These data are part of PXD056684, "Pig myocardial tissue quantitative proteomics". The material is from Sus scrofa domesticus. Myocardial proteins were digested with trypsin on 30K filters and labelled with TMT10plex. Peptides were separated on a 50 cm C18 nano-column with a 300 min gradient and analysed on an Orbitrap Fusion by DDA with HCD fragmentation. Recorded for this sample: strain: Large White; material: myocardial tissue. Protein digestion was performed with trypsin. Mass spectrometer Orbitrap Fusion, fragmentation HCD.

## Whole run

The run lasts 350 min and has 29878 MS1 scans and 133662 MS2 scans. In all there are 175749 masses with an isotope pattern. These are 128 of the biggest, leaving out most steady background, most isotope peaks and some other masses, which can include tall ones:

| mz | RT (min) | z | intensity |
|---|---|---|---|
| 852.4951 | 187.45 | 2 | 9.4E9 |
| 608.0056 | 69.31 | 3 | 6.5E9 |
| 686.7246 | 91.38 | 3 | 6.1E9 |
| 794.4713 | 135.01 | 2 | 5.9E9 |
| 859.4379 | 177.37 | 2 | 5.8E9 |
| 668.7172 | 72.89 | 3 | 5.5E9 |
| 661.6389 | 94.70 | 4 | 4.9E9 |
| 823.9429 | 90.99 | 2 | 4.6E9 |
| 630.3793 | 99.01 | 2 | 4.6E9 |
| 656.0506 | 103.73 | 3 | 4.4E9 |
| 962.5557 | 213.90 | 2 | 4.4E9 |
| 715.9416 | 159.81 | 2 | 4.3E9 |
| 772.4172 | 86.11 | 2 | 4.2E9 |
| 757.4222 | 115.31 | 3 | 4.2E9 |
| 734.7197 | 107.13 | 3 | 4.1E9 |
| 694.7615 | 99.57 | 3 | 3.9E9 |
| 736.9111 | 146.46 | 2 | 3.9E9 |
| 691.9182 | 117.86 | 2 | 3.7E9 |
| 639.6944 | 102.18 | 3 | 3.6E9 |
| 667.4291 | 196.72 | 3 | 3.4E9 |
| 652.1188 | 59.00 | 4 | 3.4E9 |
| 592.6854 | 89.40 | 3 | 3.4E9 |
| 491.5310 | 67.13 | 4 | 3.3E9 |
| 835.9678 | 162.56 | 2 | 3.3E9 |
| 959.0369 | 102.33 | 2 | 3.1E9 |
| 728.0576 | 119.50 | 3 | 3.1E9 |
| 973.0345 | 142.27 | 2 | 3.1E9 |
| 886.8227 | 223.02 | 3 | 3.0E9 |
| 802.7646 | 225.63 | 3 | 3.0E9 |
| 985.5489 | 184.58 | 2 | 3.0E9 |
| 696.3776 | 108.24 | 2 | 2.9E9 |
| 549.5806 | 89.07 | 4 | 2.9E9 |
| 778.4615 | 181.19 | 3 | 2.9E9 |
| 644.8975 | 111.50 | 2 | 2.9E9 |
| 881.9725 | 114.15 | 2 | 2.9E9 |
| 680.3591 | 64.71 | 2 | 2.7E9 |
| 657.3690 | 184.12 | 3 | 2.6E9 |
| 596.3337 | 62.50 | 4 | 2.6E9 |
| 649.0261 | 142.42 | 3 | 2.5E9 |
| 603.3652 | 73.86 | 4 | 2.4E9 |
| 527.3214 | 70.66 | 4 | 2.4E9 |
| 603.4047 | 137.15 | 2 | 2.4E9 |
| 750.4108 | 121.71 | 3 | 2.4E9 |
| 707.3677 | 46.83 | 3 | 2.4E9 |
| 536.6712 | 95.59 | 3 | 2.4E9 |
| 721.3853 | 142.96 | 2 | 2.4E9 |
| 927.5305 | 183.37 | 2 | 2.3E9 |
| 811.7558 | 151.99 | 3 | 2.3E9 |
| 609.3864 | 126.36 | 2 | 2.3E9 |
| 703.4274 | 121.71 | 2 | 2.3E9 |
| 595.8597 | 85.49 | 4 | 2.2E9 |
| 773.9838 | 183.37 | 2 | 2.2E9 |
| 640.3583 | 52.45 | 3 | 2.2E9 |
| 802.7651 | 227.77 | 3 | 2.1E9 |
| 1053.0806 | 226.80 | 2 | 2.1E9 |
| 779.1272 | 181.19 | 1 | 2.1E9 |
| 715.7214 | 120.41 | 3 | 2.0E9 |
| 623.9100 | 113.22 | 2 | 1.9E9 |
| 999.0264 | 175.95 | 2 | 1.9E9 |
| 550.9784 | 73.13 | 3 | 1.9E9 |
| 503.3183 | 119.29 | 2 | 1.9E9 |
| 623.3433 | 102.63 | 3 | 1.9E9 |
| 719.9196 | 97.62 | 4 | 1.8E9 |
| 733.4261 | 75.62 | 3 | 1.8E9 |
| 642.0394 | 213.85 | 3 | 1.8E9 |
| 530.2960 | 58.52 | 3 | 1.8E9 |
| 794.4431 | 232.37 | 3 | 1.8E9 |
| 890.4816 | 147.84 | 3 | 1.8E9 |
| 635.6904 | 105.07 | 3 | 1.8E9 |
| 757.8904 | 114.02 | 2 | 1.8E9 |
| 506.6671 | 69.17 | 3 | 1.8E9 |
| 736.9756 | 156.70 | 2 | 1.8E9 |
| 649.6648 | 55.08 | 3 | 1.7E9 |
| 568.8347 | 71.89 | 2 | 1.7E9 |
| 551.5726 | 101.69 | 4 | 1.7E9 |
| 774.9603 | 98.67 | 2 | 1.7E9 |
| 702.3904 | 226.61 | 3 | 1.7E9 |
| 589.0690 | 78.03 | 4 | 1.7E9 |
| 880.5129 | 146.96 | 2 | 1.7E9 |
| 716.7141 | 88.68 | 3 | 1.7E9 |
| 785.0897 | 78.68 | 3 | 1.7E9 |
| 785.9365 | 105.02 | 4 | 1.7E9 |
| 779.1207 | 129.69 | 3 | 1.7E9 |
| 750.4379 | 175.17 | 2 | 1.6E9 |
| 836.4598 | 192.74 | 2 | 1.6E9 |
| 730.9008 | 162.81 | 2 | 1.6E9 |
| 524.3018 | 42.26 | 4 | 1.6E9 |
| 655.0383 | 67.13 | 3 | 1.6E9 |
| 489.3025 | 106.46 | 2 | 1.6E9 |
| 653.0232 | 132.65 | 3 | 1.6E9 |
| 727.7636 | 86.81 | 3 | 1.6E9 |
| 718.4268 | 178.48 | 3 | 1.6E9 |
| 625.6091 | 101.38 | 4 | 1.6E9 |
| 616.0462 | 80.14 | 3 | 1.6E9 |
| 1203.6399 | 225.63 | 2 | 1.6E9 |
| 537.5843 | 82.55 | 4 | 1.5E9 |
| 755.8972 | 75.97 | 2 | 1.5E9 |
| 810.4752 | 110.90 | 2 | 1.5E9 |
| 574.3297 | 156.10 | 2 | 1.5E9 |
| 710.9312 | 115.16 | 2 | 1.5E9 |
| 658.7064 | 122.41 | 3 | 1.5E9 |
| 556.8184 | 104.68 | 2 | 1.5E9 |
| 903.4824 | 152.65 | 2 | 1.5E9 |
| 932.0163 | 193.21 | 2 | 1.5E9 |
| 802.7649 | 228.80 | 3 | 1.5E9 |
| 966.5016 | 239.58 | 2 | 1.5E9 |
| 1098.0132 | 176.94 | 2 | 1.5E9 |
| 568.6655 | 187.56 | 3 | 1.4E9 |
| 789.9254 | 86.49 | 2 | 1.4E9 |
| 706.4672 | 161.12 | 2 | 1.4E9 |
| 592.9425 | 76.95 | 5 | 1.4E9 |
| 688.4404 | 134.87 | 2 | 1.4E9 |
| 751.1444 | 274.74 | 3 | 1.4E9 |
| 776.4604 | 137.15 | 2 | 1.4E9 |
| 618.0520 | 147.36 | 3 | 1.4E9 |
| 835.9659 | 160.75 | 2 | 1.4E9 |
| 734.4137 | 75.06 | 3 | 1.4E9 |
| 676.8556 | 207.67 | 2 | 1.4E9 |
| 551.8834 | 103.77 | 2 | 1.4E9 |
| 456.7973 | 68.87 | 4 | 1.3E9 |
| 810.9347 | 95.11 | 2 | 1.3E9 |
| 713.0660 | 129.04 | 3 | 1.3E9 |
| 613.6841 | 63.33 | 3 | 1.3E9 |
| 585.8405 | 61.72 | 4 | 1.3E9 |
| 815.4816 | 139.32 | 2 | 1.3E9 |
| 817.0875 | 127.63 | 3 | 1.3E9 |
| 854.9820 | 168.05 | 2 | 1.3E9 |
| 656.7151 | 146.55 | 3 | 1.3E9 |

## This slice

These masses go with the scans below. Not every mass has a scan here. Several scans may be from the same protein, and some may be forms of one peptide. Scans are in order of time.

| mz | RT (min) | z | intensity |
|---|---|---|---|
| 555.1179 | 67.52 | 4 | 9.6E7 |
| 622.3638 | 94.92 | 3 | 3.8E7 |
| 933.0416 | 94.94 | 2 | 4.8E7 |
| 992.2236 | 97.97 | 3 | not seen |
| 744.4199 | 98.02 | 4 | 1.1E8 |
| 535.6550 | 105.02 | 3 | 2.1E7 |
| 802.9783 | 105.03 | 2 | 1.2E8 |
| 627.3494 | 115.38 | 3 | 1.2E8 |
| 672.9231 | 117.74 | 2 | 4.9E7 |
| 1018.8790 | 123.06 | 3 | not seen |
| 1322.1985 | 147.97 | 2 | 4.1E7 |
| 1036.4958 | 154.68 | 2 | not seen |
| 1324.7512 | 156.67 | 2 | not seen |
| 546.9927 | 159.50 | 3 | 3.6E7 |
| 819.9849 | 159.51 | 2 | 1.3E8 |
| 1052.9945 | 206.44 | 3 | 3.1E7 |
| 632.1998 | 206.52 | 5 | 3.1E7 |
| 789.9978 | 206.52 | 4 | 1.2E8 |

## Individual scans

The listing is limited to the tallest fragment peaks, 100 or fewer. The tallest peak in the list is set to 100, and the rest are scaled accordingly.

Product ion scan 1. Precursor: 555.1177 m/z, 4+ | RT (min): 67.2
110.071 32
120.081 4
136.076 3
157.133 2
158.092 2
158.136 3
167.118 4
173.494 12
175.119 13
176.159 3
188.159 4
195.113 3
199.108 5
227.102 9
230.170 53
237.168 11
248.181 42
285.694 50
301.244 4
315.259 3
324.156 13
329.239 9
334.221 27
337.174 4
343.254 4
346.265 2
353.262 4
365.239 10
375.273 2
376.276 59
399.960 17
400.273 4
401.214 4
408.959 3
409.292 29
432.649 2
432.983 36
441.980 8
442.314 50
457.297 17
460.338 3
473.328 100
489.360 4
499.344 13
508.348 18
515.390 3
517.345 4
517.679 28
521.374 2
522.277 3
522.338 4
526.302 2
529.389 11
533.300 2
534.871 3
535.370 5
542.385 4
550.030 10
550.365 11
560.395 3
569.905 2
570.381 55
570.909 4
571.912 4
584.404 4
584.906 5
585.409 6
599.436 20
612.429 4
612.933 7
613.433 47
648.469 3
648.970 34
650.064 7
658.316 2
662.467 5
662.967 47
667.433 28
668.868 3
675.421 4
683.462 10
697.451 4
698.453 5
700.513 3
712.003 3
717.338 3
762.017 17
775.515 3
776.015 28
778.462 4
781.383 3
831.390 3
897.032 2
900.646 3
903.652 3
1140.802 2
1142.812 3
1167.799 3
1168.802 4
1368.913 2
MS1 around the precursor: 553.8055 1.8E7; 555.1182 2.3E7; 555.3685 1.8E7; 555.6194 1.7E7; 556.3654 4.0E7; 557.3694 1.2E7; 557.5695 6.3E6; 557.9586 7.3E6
Matched peaks: internal PP-CO (167.118), internal PP (195.113), internal PE-CO (199.108), internal PE (227.102), intact tag (230.170), y2++ (237.168), y3++ (285.694), a1 (315.259), internal PEP (324.156), y4++ (334.221), b1 (343.254), b3+++ (353.262), y1 (376.276), b5+++ (409.292), b6+++ (442.314), y2 (473.328), b8+++ (517.679), b3++ (529.389), b9+++ (550.030), b9+++ isotope (550.365), y3 (570.381), b5++ (613.433), b6++ (662.967), y4 (667.433), b2 (700.513), b8++ (776.015), y5-H2O (778.462)
Sequence: [+229.1629]-IK[+229.1629]K[+229.1629]PAVPEPPPK[+229.1629] (confident)

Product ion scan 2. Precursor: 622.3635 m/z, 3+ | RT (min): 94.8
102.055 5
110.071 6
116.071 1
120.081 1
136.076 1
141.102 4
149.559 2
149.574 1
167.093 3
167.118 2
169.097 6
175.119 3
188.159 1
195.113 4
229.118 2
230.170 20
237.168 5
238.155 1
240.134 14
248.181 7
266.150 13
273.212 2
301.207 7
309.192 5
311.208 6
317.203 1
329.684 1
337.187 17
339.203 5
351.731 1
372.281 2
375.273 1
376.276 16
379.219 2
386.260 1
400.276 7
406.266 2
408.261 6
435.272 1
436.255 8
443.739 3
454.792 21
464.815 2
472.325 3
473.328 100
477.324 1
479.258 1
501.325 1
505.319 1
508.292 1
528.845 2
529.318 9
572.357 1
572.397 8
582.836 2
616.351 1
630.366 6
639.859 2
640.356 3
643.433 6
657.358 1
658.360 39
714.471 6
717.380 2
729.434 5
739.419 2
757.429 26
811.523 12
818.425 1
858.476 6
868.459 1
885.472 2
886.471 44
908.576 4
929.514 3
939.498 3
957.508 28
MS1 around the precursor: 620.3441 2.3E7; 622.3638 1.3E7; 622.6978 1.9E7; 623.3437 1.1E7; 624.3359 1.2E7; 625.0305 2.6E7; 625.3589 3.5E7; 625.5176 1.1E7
Matched peaks: imm. E (102.055), internal AP-CO (141.102), internal PP-CO (167.118), internal AP (169.097), internal PP (195.113), internal VE (229.118), intact tag (230.170), y2++ (237.168), internal PAA (240.134), internal APP (266.150), a1 (273.212), b1 (301.207), internal APPA (337.187), internal PAAV (339.203), a2 (372.281), y1 (376.276), b2 (400.276), y6++ (406.266), internal PPAAV (436.255), y7++ (454.792), y2 (473.328), a3 (501.325), b3 (529.318), y3 (572.397), a4 (630.366), b4-H2O (640.356), y4 (643.433), b4 (658.360), y5 (714.471), a5 (729.434), b5-H2O (739.419), b5 (757.429), y6 (811.523), a6 (858.476), b6-H2O (868.459), b6 (886.471), y7 (908.576), a7 (929.514), b7-H2O (939.498), b7 (957.508)
Sequence: [+229.1629]-AVEEVEAPPAAVPK[+229.1629] (confident)

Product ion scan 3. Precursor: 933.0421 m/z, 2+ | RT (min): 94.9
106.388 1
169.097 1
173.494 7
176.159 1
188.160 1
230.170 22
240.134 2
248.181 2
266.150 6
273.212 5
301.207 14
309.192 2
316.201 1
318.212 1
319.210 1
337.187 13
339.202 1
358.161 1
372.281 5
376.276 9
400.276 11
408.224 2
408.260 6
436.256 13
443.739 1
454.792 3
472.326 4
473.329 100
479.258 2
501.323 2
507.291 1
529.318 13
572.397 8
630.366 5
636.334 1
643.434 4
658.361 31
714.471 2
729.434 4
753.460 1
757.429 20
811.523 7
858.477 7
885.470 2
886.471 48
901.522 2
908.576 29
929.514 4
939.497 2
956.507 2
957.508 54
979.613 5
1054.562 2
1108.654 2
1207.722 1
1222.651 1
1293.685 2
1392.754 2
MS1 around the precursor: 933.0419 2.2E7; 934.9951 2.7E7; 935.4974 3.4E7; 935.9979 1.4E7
Same neutral mass as scan 2, at another charge and at about the same time. Recurring here: that scan's y1, y2, y3, y4, y5, y6, y7 and y7++.
Matched peaks: internal AP (169.097), intact tag (230.170), internal PAA (240.134), internal APP (266.150), a1 (273.212), b1 (301.207), internal APPA (337.187), internal PAAV (339.202), internal VEE (358.161), a2 (372.281), y1 (376.276), b2 (400.276), internal PPAAV (436.256), y7++ (454.792), y2 (473.329), a3 (501.323), b3 (529.318), y3 (572.397), a4 (630.366), y4 (643.434), b4 (658.361), y5 (714.471), a5 (729.434), b5 (757.429), y6 (811.523), a6 (858.477), b6 (886.471), y7 (908.576), a7 (929.514), b7-H2O (939.497), b7 (957.508), y8 (979.613), b8 (1054.562), y9 (1108.654), y10 (1207.722), b10 (1222.651), b11 (1293.685), b12 (1392.754)
Sequence: [+229.1629]-AVEEVEAPPAAVPK[+229.1629] (confident)

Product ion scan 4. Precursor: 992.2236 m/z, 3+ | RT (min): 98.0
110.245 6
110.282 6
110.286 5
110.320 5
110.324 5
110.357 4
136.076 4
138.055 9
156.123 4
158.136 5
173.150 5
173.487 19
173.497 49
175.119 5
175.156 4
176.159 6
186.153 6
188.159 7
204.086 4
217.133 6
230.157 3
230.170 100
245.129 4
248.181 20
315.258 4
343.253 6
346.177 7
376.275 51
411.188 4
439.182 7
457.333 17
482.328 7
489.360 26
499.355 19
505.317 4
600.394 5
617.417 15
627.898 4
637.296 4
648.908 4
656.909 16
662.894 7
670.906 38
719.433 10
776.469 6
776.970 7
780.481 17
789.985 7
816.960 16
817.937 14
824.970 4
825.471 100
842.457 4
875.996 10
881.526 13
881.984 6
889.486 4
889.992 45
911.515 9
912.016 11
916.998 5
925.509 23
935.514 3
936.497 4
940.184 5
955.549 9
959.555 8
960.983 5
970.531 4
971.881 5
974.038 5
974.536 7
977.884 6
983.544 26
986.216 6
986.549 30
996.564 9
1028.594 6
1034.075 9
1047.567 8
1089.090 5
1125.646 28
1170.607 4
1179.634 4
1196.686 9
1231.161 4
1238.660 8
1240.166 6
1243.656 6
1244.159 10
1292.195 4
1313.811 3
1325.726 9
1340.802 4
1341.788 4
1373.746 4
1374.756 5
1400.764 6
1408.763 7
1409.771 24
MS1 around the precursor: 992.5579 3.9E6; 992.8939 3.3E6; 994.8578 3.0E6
Matched peaks: imm. Y (136.076), internal PF-CO (217.133), intact tag (230.170), internal PF (245.129), a1 (315.258), b1 (343.253), internal PFT (346.177), y1 (376.275), internal PPDE (439.182), b2-NH3 (482.328), y2 (489.360), b2 (499.355), y3-NH3 (600.394), y3 (617.417), internal PFTYQ (637.296), b9++ (670.906), b10++ (719.433), y4 (780.481), b12-NH3++ (816.960), y12++ (817.937), b12++ (825.471), y5 (881.526), b13++ (889.992), b14-NH3++ (916.998), b14++ (925.509), a8 (955.549), b15++ (974.038), b15++ isotope (974.536), b8 (983.544), precursor-H2O+++ (986.216), precursor-NH3+++ (986.549), y13++ (996.564), y6 (1028.594), b16++ (1047.567), b17-H2O++ (1089.090), y7 (1125.646), b18++ (1179.634), y8 (1196.686), y19++ (1238.660), b19++ (1243.656), b19++ isotope (1244.159), y9 (1325.726), b9 (1340.802)
Sequence: [+229.1629]-LRPGSGGEK[+229.1629]PPDEAPFTYQLK[+229.1629] (confident)

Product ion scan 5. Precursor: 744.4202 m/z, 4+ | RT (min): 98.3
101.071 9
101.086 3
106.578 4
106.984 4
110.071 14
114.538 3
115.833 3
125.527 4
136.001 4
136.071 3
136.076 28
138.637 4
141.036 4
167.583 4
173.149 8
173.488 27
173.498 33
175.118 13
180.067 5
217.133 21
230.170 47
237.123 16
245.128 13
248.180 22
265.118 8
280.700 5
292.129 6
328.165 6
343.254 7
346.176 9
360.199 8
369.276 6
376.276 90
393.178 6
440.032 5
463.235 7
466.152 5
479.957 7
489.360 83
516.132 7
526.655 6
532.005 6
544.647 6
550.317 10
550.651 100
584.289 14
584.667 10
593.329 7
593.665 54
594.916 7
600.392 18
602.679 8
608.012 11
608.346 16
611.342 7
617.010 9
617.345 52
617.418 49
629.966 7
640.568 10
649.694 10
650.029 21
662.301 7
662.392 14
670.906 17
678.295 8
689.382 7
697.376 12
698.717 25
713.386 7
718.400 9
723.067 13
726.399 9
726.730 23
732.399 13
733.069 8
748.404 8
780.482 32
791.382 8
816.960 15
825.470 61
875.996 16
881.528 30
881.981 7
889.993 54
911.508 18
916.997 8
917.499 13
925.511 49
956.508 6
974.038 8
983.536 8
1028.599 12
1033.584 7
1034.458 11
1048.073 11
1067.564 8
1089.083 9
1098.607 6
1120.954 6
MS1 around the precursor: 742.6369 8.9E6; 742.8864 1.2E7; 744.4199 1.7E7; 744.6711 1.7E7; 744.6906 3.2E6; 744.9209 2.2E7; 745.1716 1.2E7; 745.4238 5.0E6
Same neutral mass as scan 4, at another charge and at about the same time. Recurring here: that scan's b14++, b15++, y1, y2, y3, y4, y5 and y6.
Matched peaks: imm. Q (101.071), imm. Y (136.076), internal PF-CO (217.133), intact tag (230.170), internal TY-CO (237.123), internal PF (245.128), internal TY (265.118), internal YQ (292.129), internal PFT-H2O (328.165), b1 (343.254), internal PFT (346.176), y1 (376.276), internal TYQ (393.178), b10+++ (479.957), y2 (489.360), b12+++ (550.651), b13+++ (593.665), y3-NH3 (600.392), b14+++ (617.345), y3 (617.418), b15+++ (649.694), b15+++ isotope (650.029), b9-NH3++ (662.392), b9++ (670.906), b16+++ (698.717), y15+++ (726.730), b17+++ (732.399), y4 (780.482), b12-NH3++ (816.960), b12++ (825.470), y5 (881.528), b13++ (889.993), b14-NH3++ (916.997), b14-NH3++ isotope (917.499), b14++ (925.511), b15++ (974.038), y6 (1028.599), b17-H2O++ (1089.083)
Sequence: [+229.1629]-LRPGSGGEK[+229.1629]PPDEAPFTYQLK[+229.1629] (confident)
Likely co-fragmented peptide: [+229.1629]-M[+15.9949]EGDLNEMEIQLSHANR (3+), giving y1 (175.118), y3 (360.199), y5 (584.289), b4 (678.295), y6 (697.376), b5 (791.382), y9 (1067.564)

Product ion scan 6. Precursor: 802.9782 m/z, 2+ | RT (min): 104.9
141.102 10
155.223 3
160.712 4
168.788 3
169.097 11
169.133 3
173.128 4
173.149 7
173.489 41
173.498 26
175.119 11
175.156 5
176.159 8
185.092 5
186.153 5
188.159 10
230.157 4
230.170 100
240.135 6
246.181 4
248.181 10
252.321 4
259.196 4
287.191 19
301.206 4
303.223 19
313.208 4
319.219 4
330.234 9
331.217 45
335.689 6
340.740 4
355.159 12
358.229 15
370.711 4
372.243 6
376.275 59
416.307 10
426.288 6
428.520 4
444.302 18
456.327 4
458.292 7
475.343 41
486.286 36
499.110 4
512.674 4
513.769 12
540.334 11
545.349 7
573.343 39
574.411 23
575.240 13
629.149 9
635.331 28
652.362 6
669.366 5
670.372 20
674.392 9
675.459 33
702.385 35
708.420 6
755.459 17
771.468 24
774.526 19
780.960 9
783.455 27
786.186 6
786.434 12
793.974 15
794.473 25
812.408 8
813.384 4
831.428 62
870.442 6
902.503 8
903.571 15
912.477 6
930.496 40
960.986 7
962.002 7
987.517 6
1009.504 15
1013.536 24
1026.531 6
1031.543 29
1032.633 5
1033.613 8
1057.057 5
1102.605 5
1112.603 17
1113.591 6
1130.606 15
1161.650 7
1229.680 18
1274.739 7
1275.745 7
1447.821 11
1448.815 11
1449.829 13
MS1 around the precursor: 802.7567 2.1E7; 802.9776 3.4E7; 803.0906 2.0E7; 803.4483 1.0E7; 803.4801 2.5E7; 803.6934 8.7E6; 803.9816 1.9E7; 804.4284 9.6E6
Matched peaks: intact tag (230.170), a1 (303.223), b1 (331.217), y1 (376.275), a2 (416.307), b2-H2O (426.288), b2 (444.302), y2 (475.343), a3 (545.349), b3 (573.343), y3 (574.411), a4 (674.392), y4 (675.459), b4 (702.385), y5 (774.526), precursor-H2O++ (793.974), precursor-H2O++ isotope (794.473), b5 (831.428), a6 (902.503), y6 (903.571), b6 (930.496), b7-H2O (1013.536), b7 (1031.543), b8-H2O (1112.603), b8 (1130.606), y8 (1161.650), b9 (1229.680), y9 (1274.739), y9 isotope (1275.745)
Sequence: [+229.1629]-TLEEEVTVVK[+229.1629] (confident)

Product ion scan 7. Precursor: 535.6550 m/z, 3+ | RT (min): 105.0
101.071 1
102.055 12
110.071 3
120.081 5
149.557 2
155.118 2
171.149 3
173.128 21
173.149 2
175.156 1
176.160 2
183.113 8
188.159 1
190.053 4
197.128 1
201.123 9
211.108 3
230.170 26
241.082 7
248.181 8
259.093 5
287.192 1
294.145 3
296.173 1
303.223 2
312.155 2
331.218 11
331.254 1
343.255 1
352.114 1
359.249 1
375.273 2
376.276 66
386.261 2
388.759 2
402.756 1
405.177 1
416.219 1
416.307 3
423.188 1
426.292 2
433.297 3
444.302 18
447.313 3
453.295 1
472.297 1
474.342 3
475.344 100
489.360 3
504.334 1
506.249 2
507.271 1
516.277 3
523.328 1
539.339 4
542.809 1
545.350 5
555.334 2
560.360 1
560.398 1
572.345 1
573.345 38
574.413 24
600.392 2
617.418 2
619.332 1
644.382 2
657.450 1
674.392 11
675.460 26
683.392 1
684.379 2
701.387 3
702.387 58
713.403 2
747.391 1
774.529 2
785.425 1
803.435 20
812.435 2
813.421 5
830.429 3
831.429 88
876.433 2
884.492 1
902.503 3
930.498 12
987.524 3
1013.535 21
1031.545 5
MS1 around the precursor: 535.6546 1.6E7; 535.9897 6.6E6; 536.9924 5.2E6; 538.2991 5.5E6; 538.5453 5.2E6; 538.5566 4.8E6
Same neutral mass as scan 6, at another charge and at about the same time. Recurring here: that scan's b5, b6, b7, y1, y2, y3, y4 and y5.
Matched peaks: imm. E (102.055), internal VT-CO (173.128), internal VT-H2O (183.113), internal VT (201.123), intact tag (230.170), internal EE-H2O (241.082), internal EE (259.093), a1 (303.223), b1 (331.218), y1-NH3 (359.249), y1 (376.276), a2 (416.307), b2-H2O (426.292), b2 (444.302), y2 (475.344), a3 (545.350), b3-H2O (555.334), b3 (573.345), y3 (574.413), y4-H2O (657.450), a4 (674.392), y4 (675.460), b4-H2O (684.379), b4 (702.387), y5 (774.529), a5 (803.435), b5-H2O (813.421), b5 (831.429), a6 (902.503), b6 (930.498), b7-H2O (1013.535), b7 (1031.545)
Sequence: [+229.1629]-TLEEEVTVVK[+229.1629] (confident)

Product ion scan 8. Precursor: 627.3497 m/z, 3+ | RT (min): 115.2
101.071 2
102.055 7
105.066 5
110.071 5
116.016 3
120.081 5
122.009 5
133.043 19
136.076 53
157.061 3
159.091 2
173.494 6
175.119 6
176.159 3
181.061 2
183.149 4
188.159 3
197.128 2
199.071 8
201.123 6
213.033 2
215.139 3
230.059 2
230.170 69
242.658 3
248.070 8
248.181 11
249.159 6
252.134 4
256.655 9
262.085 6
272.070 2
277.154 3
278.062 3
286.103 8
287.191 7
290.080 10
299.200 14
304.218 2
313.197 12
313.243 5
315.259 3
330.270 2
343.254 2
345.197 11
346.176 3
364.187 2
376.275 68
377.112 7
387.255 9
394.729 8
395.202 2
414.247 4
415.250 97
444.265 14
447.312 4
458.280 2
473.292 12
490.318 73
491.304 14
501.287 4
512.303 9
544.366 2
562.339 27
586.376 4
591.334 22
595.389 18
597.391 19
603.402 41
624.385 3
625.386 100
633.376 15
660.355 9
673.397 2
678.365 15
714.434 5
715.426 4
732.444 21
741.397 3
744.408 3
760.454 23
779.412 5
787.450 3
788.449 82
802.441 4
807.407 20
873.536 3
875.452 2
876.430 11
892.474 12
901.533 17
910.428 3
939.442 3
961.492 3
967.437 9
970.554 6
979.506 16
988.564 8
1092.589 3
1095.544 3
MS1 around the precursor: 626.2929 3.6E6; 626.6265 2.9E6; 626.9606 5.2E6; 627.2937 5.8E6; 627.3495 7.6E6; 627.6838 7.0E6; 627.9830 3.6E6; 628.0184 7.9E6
Matched peaks: imm. Q (101.071), imm. E (102.055), imm. C(cam) (133.043), imm. Y (136.076), internal LS (201.123), internal SC[+57.0215]-H2O (230.059), intact tag (230.170), internal SC[+57.0215] (248.070), internal LY-CO (249.159), internal C[+57.0215]E-CO (262.085), internal C[+57.0215]E-H2O (272.070), internal LY (277.154), b1 (287.191), internal C[+57.0215]E (290.080), internal YLS-H2O (346.176), internal YLS (364.187), y1 (376.275), internal SC[+57.0215]E (377.112), a2 (387.255), b2 (415.250), y2-NH3 (473.292), y2 (490.318), b3 (512.303), y3-NH3 (586.376), a4 (597.391), y3 (603.402), b4 (625.386), y4-H2O (714.434), y4 (732.444), a5 (760.454), b5 (788.449), a6 (873.536), y5-NH3 (875.452), y5 (892.474), b6 (901.533), y6-H2O (961.492), b7-H2O (970.554), y6 (979.506), b7 (988.564), y7 (1092.589)
Sequence: [+229.1629]-GQPLYLSC[+57.0215]ELNK[+229.1629] (confident)

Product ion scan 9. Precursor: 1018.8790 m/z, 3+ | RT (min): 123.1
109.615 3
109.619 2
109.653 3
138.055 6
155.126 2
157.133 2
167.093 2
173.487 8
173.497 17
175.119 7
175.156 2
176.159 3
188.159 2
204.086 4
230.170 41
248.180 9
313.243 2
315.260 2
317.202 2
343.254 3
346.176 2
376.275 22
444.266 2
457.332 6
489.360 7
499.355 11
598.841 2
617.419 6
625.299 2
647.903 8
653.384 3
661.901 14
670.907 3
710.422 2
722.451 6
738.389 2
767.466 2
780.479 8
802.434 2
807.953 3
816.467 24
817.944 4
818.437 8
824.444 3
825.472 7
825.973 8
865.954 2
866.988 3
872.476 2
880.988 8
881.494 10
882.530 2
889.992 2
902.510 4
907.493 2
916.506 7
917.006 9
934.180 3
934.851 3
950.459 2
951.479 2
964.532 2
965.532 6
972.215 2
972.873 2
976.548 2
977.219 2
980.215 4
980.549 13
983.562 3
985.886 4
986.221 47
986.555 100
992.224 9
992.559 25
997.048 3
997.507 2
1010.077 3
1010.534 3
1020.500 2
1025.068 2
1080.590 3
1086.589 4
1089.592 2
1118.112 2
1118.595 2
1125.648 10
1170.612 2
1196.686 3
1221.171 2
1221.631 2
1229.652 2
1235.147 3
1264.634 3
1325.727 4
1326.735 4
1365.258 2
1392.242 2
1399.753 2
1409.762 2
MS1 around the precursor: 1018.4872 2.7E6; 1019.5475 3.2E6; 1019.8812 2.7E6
Relative to scan 5, this peptide measures about 79.96 Da heavier. Shared peaks include scan 5's b1, y1, y2, y3 and y4.
Matched peaks: intact tag (230.170), a1 (315.260), b1 (343.254), internal PFT (346.176), y1 (376.275), y2 (489.360), b2 (499.355), y8++ (598.841), y3 (617.419), b9-H3PO4++ (661.901), b10-H3PO4++ (710.422), b5-H3PO4 (722.451), y4 (780.479), b12-H3PO4++ (816.467), y12++ (817.944), b13-H3PO4++ (880.988), b13-H3PO4++ isotope (881.494), b14-H3PO4++ (916.506), b14-H3PO4++ isotope (917.006), b8-H3PO4 (965.532), precursor-H3PO4+++ (986.221), precursor-H3PO4+++ isotope (986.555), y15-H2O++ (1080.590), y15++ (1089.592), y16++ (1118.112), y7 (1125.648), b18-H3PO4++ (1170.612), y8 (1196.686), y19-H3PO4++ (1229.652), y9 (1325.727), y9 isotope (1326.735)
Sequence: [+229.1629]-LRPGS[+79.9663]GGEK[+229.1629]PPDEAPFTYQLK[+229.1629] (probable)

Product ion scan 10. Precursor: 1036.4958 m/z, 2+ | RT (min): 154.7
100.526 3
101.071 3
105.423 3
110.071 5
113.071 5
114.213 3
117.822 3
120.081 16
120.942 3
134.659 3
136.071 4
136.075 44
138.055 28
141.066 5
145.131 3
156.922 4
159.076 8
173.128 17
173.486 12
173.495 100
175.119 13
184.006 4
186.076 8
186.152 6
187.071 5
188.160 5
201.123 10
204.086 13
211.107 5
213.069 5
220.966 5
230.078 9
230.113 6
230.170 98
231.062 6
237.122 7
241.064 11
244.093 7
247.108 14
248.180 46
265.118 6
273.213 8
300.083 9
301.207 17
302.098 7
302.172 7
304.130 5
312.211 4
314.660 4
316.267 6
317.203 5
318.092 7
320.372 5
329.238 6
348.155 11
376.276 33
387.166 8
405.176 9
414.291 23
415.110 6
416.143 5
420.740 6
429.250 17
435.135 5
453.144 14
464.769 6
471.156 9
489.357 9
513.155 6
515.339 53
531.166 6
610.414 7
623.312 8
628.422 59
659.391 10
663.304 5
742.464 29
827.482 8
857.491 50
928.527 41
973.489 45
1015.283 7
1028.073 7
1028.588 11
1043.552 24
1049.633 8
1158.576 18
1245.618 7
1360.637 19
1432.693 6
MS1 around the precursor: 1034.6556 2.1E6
Matched peaks: imm. Y (136.075), y2-H2O (201.123), internal AGT (230.113), intact tag (230.170), internal DAG (244.093), a1 (273.213), internal DDS-H2O (300.083), b1 (301.207), internal DAD (302.098), y3-H2O (302.172), internal DDS (318.092), b2 (414.291), internal NDAD (416.143), b3 (515.339), b4-H2O (610.414), b4 (628.422), b5 (742.464), b6 (857.491), b7 (928.527), b8 (1043.552), b9 (1158.576), b10 (1245.618), b11 (1360.637)
Sequence: [+229.1629]-ALTINDADDSDAGTYTVT (confident)

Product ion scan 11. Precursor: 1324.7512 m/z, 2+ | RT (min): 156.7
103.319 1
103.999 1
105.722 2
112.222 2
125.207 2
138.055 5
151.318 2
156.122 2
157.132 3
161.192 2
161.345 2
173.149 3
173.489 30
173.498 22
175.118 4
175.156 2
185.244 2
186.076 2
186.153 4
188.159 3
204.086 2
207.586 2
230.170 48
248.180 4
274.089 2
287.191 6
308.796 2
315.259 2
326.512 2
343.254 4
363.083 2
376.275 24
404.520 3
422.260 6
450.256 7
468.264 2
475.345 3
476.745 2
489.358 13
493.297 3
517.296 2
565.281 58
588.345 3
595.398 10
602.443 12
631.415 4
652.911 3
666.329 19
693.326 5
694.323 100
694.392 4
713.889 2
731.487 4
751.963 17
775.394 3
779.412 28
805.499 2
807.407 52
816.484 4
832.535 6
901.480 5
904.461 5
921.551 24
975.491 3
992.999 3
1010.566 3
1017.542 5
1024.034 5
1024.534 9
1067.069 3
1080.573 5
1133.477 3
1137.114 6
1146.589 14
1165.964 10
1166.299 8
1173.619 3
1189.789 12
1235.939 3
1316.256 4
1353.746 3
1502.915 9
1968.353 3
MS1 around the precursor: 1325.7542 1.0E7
Matched peaks: intact tag (230.170), b1 (287.191), y1 (376.275), a2 (422.260), b2 (450.256), y2 (489.358), b3 (565.281), y3 (602.443), a4 (666.329), b4 (694.323), y4 (731.487), y9++ (751.963), a5 (779.412), b5 (807.407), y10++ (816.484), y5 (832.535), internal PTDK[+229.1629]TE (901.480), b6 (904.461), y12++ (921.551), b7 (1017.542), b14++ (1024.034), b14++ isotope (1024.534), b15++ (1080.573), b16++ (1137.114), b8 (1146.589), y6 (1189.789), y9 (1502.915)
Sequence: [+229.1629]-GYDEIPLEPTDK[+229.1629]TEILK[+229.1629] (confident)

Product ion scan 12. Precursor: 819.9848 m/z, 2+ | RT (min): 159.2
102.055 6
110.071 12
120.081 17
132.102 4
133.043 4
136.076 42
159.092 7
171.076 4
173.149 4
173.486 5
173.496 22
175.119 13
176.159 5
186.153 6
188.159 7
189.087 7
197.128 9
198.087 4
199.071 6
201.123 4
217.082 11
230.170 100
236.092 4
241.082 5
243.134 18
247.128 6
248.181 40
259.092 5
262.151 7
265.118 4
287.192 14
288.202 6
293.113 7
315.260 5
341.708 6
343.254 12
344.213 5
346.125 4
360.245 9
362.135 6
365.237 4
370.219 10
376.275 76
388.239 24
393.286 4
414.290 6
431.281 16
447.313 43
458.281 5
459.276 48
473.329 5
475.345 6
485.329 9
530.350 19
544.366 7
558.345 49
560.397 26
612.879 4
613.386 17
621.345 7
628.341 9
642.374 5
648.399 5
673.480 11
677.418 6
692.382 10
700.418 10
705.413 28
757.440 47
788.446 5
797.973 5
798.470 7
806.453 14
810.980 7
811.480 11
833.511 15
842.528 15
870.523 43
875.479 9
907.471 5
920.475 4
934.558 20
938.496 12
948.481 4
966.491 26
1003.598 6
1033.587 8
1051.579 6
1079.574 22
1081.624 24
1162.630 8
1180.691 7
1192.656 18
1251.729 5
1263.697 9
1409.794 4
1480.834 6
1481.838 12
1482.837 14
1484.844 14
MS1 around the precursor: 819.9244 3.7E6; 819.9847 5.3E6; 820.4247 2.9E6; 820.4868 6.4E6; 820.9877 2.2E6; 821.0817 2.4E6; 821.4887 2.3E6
Matched peaks: imm. F (120.081), imm. C(cam) (133.043), intact tag (230.170), b1 (287.192), a2 (360.245), y1 (376.275), b2 (388.239), a3 (431.281), y2 (447.313), b3 (459.276), a4 (530.350), b4 (558.345), y3 (560.397), y4 (673.480), a5 (677.418), b5 (705.413), b6-H2O (788.446), b6 (806.453), precursor-H2O++ (810.980), precursor-NH3++ (811.480), y5 (833.511), y6 (934.558), a7 (938.496), b7-H2O (948.481), b7 (966.491), a8 (1051.579), b8 (1079.574), y7 (1081.624), y8 (1180.691), b9 (1192.656), y9 (1251.729), b10 (1263.697)
Sequence: [+229.1629]-GTAVFTC[+57.0215]ILAK[+229.1629] (confident)
Likely co-fragmented peptide: [+229.1629]-LAAQSGLYESEEL (2+), giving y1 (132.102), b2 (414.290), b3 (485.329), b4 (613.386), b5 (700.418), b6 (757.440), b7 (870.523), b8 (1033.587), b9 (1162.630)

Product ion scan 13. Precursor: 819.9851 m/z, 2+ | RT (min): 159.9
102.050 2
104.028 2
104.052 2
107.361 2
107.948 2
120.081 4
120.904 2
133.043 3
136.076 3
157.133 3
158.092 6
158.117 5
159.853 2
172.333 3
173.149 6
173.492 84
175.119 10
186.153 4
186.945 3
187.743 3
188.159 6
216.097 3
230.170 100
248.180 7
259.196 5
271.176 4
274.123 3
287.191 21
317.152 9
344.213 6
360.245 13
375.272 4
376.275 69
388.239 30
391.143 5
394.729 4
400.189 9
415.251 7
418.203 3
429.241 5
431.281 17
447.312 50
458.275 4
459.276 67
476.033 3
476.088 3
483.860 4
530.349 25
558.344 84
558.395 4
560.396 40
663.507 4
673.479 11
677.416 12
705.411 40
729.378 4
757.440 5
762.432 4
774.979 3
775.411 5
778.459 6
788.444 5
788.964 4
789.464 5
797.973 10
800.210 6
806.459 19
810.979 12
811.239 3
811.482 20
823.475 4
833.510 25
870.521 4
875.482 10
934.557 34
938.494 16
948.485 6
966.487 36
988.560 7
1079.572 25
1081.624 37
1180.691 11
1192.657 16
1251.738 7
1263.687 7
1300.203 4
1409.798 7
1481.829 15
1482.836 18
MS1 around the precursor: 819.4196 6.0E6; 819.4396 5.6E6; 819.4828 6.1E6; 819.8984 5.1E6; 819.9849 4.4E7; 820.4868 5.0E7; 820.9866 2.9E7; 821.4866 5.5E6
Same precursor as scan 12. The peaks in common include that scan's y2, y3, y4, y5, y6, y7, y8 and y9.
Matched peaks: imm. F (120.081), imm. C(cam) (133.043), intact tag (230.170), a1 (259.196), internal C[+57.0215]I (274.123), b1 (287.191), a2 (360.245), y1 (376.275), b2 (388.239), a3 (431.281), y2 (447.312), b3 (459.276), a4 (530.349), b4 (558.344), y3 (560.396), y4 (673.479), a5 (677.416), b5 (705.411), a6 (778.459), b6-H2O (788.444), b6 (806.459), precursor-H2O++ (810.979), precursor-H2O++ isotope (811.482), y5 (833.510), y6 (934.557), a7 (938.494), b7-H2O (948.485), b7 (966.487), b8 (1079.572), y7 (1081.624), y8 (1180.691), b9 (1192.657), y9 (1251.738), b10 (1263.687)
Sequence: [+229.1629]-GTAVFTC[+57.0215]ILAK[+229.1629] (confident)

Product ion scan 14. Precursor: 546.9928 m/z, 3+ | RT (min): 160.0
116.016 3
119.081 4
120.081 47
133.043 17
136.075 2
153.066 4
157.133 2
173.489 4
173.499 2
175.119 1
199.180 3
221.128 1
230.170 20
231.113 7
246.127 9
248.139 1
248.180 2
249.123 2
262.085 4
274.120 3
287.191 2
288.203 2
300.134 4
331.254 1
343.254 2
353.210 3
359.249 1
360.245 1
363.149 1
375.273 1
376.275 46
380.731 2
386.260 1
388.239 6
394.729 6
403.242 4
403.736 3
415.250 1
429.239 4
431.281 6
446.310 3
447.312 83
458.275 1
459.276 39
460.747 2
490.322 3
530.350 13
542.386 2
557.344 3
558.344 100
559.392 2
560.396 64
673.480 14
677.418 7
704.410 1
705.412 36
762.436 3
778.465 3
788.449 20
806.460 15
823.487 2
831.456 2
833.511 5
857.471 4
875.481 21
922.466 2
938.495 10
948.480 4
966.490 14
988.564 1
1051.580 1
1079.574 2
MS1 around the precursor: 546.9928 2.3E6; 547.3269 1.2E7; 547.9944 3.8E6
The same neutral mass as scan 13, in a different charge state and at about the same time. Recurring here: that scan's b6, b7, b8, y1, y2, y3, y4 and y5.
Matched peaks: imm. F (120.081), imm. C(cam) (133.043), internal FT-CO (221.128), intact tag (230.170), internal FT-H2O (231.113), internal C[+57.0215]I-CO (246.127), internal FT (249.123), internal TC[+57.0215] (262.085), internal C[+57.0215]I (274.120), b1 (287.191), y1-NH3 (359.249), a2 (360.245), y1 (376.275), b2 (388.239), a3 (431.281), y2 (447.312), b3 (459.276), a4 (530.350), y3-H2O (542.386), b4 (558.344), y3 (560.396), y4 (673.480), a5 (677.418), b5 (705.412), a6 (778.465), b6-H2O (788.449), b6 (806.460), y5 (833.511), a7 (938.495), b7-H2O (948.480), b7 (966.490), a8 (1051.580), b8 (1079.574)
Sequence: [+229.1629]-GTAVFTC[+57.0215]ILAK[+229.1629] (confident)

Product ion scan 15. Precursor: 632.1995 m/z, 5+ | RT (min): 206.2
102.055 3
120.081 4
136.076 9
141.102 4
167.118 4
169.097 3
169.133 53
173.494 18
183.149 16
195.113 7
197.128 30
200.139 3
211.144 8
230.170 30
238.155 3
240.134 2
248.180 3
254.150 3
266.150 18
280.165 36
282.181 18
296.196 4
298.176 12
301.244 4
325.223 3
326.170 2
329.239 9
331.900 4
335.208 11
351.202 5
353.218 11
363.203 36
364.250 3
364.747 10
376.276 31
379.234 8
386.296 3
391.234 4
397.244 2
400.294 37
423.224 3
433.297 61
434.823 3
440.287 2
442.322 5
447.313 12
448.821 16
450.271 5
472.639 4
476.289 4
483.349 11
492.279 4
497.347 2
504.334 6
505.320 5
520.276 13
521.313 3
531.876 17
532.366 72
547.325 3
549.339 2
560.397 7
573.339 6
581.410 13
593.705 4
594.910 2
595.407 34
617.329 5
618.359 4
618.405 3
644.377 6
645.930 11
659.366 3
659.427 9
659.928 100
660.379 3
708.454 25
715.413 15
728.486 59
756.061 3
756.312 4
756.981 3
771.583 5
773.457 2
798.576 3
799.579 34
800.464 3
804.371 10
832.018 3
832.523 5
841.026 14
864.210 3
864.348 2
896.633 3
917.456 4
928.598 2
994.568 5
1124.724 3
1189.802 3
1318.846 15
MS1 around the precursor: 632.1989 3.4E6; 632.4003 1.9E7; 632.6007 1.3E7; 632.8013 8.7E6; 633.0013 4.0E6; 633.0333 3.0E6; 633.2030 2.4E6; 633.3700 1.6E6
Matched peaks: imm. E (102.055), internal PA-CO (141.102), internal PP-CO (167.118), internal PA (169.097), internal PV-CO (169.133), internal PI-CO (183.149), internal PP (195.113), internal PV (197.128), internal PI (211.144), intact tag (230.170), internal AAP (240.134), internal PPA (266.150), internal PVT-H2O (280.165), internal API (282.181), internal VPV (296.196), internal PVT (298.176), a1 (301.244), internal PVE (326.170), b1 (329.239), internal APIA (353.218), internal PPPA (363.203), y5++ (364.747), y1 (376.276), internal PAPI (379.234), internal PPPV (391.234), internal PVTV (397.244), b3++ (400.294), internal PPVE (423.224), y2 (433.297), b2 (442.322), b4++ (448.821), internal PAPIA (450.271), internal PPAPI (476.289), b5++ (497.347), internal PPPVE (520.276), y3 (532.366), internal PPAPIA (547.325), internal PIAAPV (549.339), internal PPPAPI (573.339), b7++ (595.407), internal PPPVEP (617.329), b8++ (659.928), b9++ (708.454), y5 (728.486), b10++ (756.981), a3 (771.583), b3 (799.579), b12-H2O++ (832.018), b12-H2O++ isotope (832.523), b12++ (841.026), b4 (896.633), y7 (928.598), y9 (1124.724), b7 (1189.802), b8 (1318.846)
Sequence: [+229.1629]-VIK[+229.1629]PPPVEPPPAPIAAPVTVPVVGK[+229.1629] (confident)

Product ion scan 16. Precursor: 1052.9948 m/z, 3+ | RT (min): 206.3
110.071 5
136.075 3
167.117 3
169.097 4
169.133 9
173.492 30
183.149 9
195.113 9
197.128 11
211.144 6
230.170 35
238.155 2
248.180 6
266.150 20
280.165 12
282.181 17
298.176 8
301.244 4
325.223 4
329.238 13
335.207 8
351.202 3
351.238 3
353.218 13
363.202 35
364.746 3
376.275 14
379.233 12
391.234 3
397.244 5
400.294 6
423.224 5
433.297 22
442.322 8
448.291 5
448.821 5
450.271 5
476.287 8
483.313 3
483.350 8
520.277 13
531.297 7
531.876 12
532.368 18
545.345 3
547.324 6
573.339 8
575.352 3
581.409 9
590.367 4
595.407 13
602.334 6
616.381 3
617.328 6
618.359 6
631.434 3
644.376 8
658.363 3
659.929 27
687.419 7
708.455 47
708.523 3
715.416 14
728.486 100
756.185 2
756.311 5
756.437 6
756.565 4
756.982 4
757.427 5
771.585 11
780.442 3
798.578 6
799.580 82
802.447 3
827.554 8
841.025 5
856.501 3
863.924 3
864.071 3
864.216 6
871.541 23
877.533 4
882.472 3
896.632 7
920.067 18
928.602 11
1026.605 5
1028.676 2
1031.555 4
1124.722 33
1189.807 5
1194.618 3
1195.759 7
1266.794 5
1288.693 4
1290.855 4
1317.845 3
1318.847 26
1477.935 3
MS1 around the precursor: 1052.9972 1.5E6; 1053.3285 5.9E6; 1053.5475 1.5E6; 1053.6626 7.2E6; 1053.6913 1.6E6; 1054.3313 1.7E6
Same neutral mass as scan 15, in a different charge state and at about the same time. The peaks in common include that scan's b12++, y1, y2, y3, y5, y5++, y7 and y9.
Matched peaks: internal PP-CO (167.117), internal PA (169.097), internal PV-CO (169.133), internal PI-CO (183.149), internal PP (195.113), internal PV (197.128), internal PI (211.144), intact tag (230.170), internal PPA (266.150), internal PVT-H2O (280.165), internal API (282.181), internal PVT (298.176), a1 (301.244), b1 (329.238), internal APIA (353.218), internal PPPA (363.202), y5++ (364.746), y1 (376.275), internal PAPI (379.233), internal PPPV (391.234), internal PVTV (397.244), b3++ (400.294), internal PPVE (423.224), y2 (433.297), b2 (442.322), b4++ (448.821), internal PAPIA (450.271), internal PPAPI (476.287), internal PPPVE (520.277), y3 (532.368), internal PPAPIA (547.324), internal PPPAPI (573.339), b7++ (595.407), internal PPPVEP (617.328), y4 (631.434), b8++ (659.929), b9++ (708.455), y5 (728.486), b10++ (756.982), a3 (771.585), b3 (799.580), y6 (827.554), b12++ (841.025), y16++ (871.541), b4 (896.632), y17++ (920.067), y7 (928.602), y9 (1124.722), b7 (1189.807), y10 (1195.759), y11 (1266.794), a8 (1290.855), b8 (1318.847)
Sequence: [+229.1629]-VIK[+229.1629]PPPVEPPPAPIAAPVTVPVVGK[+229.1629] (confident)
Likely co-fragmented peptide: [+229.1629]-VSDAISTQYPVVDHEFDAVVVGAGGAGLR (3+), giving b3 (531.297), b4 (602.334), y8 (658.363), b5 (715.416), y9 (757.427), b6 (802.447), y10 (856.501), y12 (1026.605), b8 (1031.555), b9 (1194.618), y14 (1288.693)

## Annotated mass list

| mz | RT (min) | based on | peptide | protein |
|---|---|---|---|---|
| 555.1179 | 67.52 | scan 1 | [+229.1629]-IK[+229.1629]K[+229.1629]PAVPEPPPK[+229.1629] | Titin (A0A8D1CN76) |
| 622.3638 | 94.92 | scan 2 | [+229.1629]-AVEEVEAPPAAVPK[+229.1629] | Titin (A0A8D1CN76) |
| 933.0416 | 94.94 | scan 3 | [+229.1629]-AVEEVEAPPAAVPK[+229.1629] | Titin (A0A8D1CN76) |
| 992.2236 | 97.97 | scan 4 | [+229.1629]-LRPGSGGEK[+229.1629]PPDEAPFTYQLK[+229.1629] | Titin (A0A8D1CN76) |
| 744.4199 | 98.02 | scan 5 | [+229.1629]-LRPGSGGEK[+229.1629]PPDEAPFTYQLK[+229.1629] | Titin (A0A8D1CN76) |
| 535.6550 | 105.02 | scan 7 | [+229.1629]-TLEEEVTVVK[+229.1629] | Titin (A0A8D1CN76) |
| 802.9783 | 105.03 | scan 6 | [+229.1629]-TLEEEVTVVK[+229.1629] | Titin (A0A8D1CN76) |
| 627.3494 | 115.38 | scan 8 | [+229.1629]-GQPLYLSC[+57.0215]ELNK[+229.1629] | Titin (A0A8D1CN76) |
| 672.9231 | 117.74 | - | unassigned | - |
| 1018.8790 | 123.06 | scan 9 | [+229.1629]-LRPGS[+79.9663]GGEK[+229.1629]PPDEAPFTYQLK[+229.1629] | Titin (A0A8D1CN76) |
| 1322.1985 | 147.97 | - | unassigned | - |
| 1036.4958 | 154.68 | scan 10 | [+229.1629]-ALTINDADDSDAGTYTVT | Titin (A0A8D1CN76) |
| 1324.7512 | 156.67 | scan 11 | [+229.1629]-GYDEIPLEPTDK[+229.1629]TEILK[+229.1629] | Titin (A0A8D1CN76) |
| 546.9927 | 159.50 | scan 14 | [+229.1629]-GTAVFTC[+57.0215]ILAK[+229.1629] | Titin (A0A8D1CN76) |
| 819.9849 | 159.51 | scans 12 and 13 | [+229.1629]-GTAVFTC[+57.0215]ILAK[+229.1629] | Titin (A0A8D1CN76) |
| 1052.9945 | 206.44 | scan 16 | [+229.1629]-VIK[+229.1629]PPPVEPPPAPIAAPVTVPVVGK[+229.1629] | Titin (A0A8D1CN76) |
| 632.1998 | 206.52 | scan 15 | [+229.1629]-VIK[+229.1629]PPPVEPPPAPIAAPVTVPVVGK[+229.1629] | Titin (A0A8D1CN76) |
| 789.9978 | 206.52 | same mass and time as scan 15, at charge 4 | [+229.1629]-VIK[+229.1629]PPPVEPPPAPIAAPVTVPVVGK[+229.1629] | Titin (A0A8D1CN76) |

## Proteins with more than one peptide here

- Scans 1, 2, 3, 4, 5, 6, 7, 8, 9, 10, 11, 12, 13, 14, 15 and 16: 9 peptides of Titin (A0A8D1CN76). These scans cover residues 4568-4593, 4628-4652, 4688-4708, 4814-4835, 4865-4882, 4918-4928 and 4938-4954 of its 27023 residues.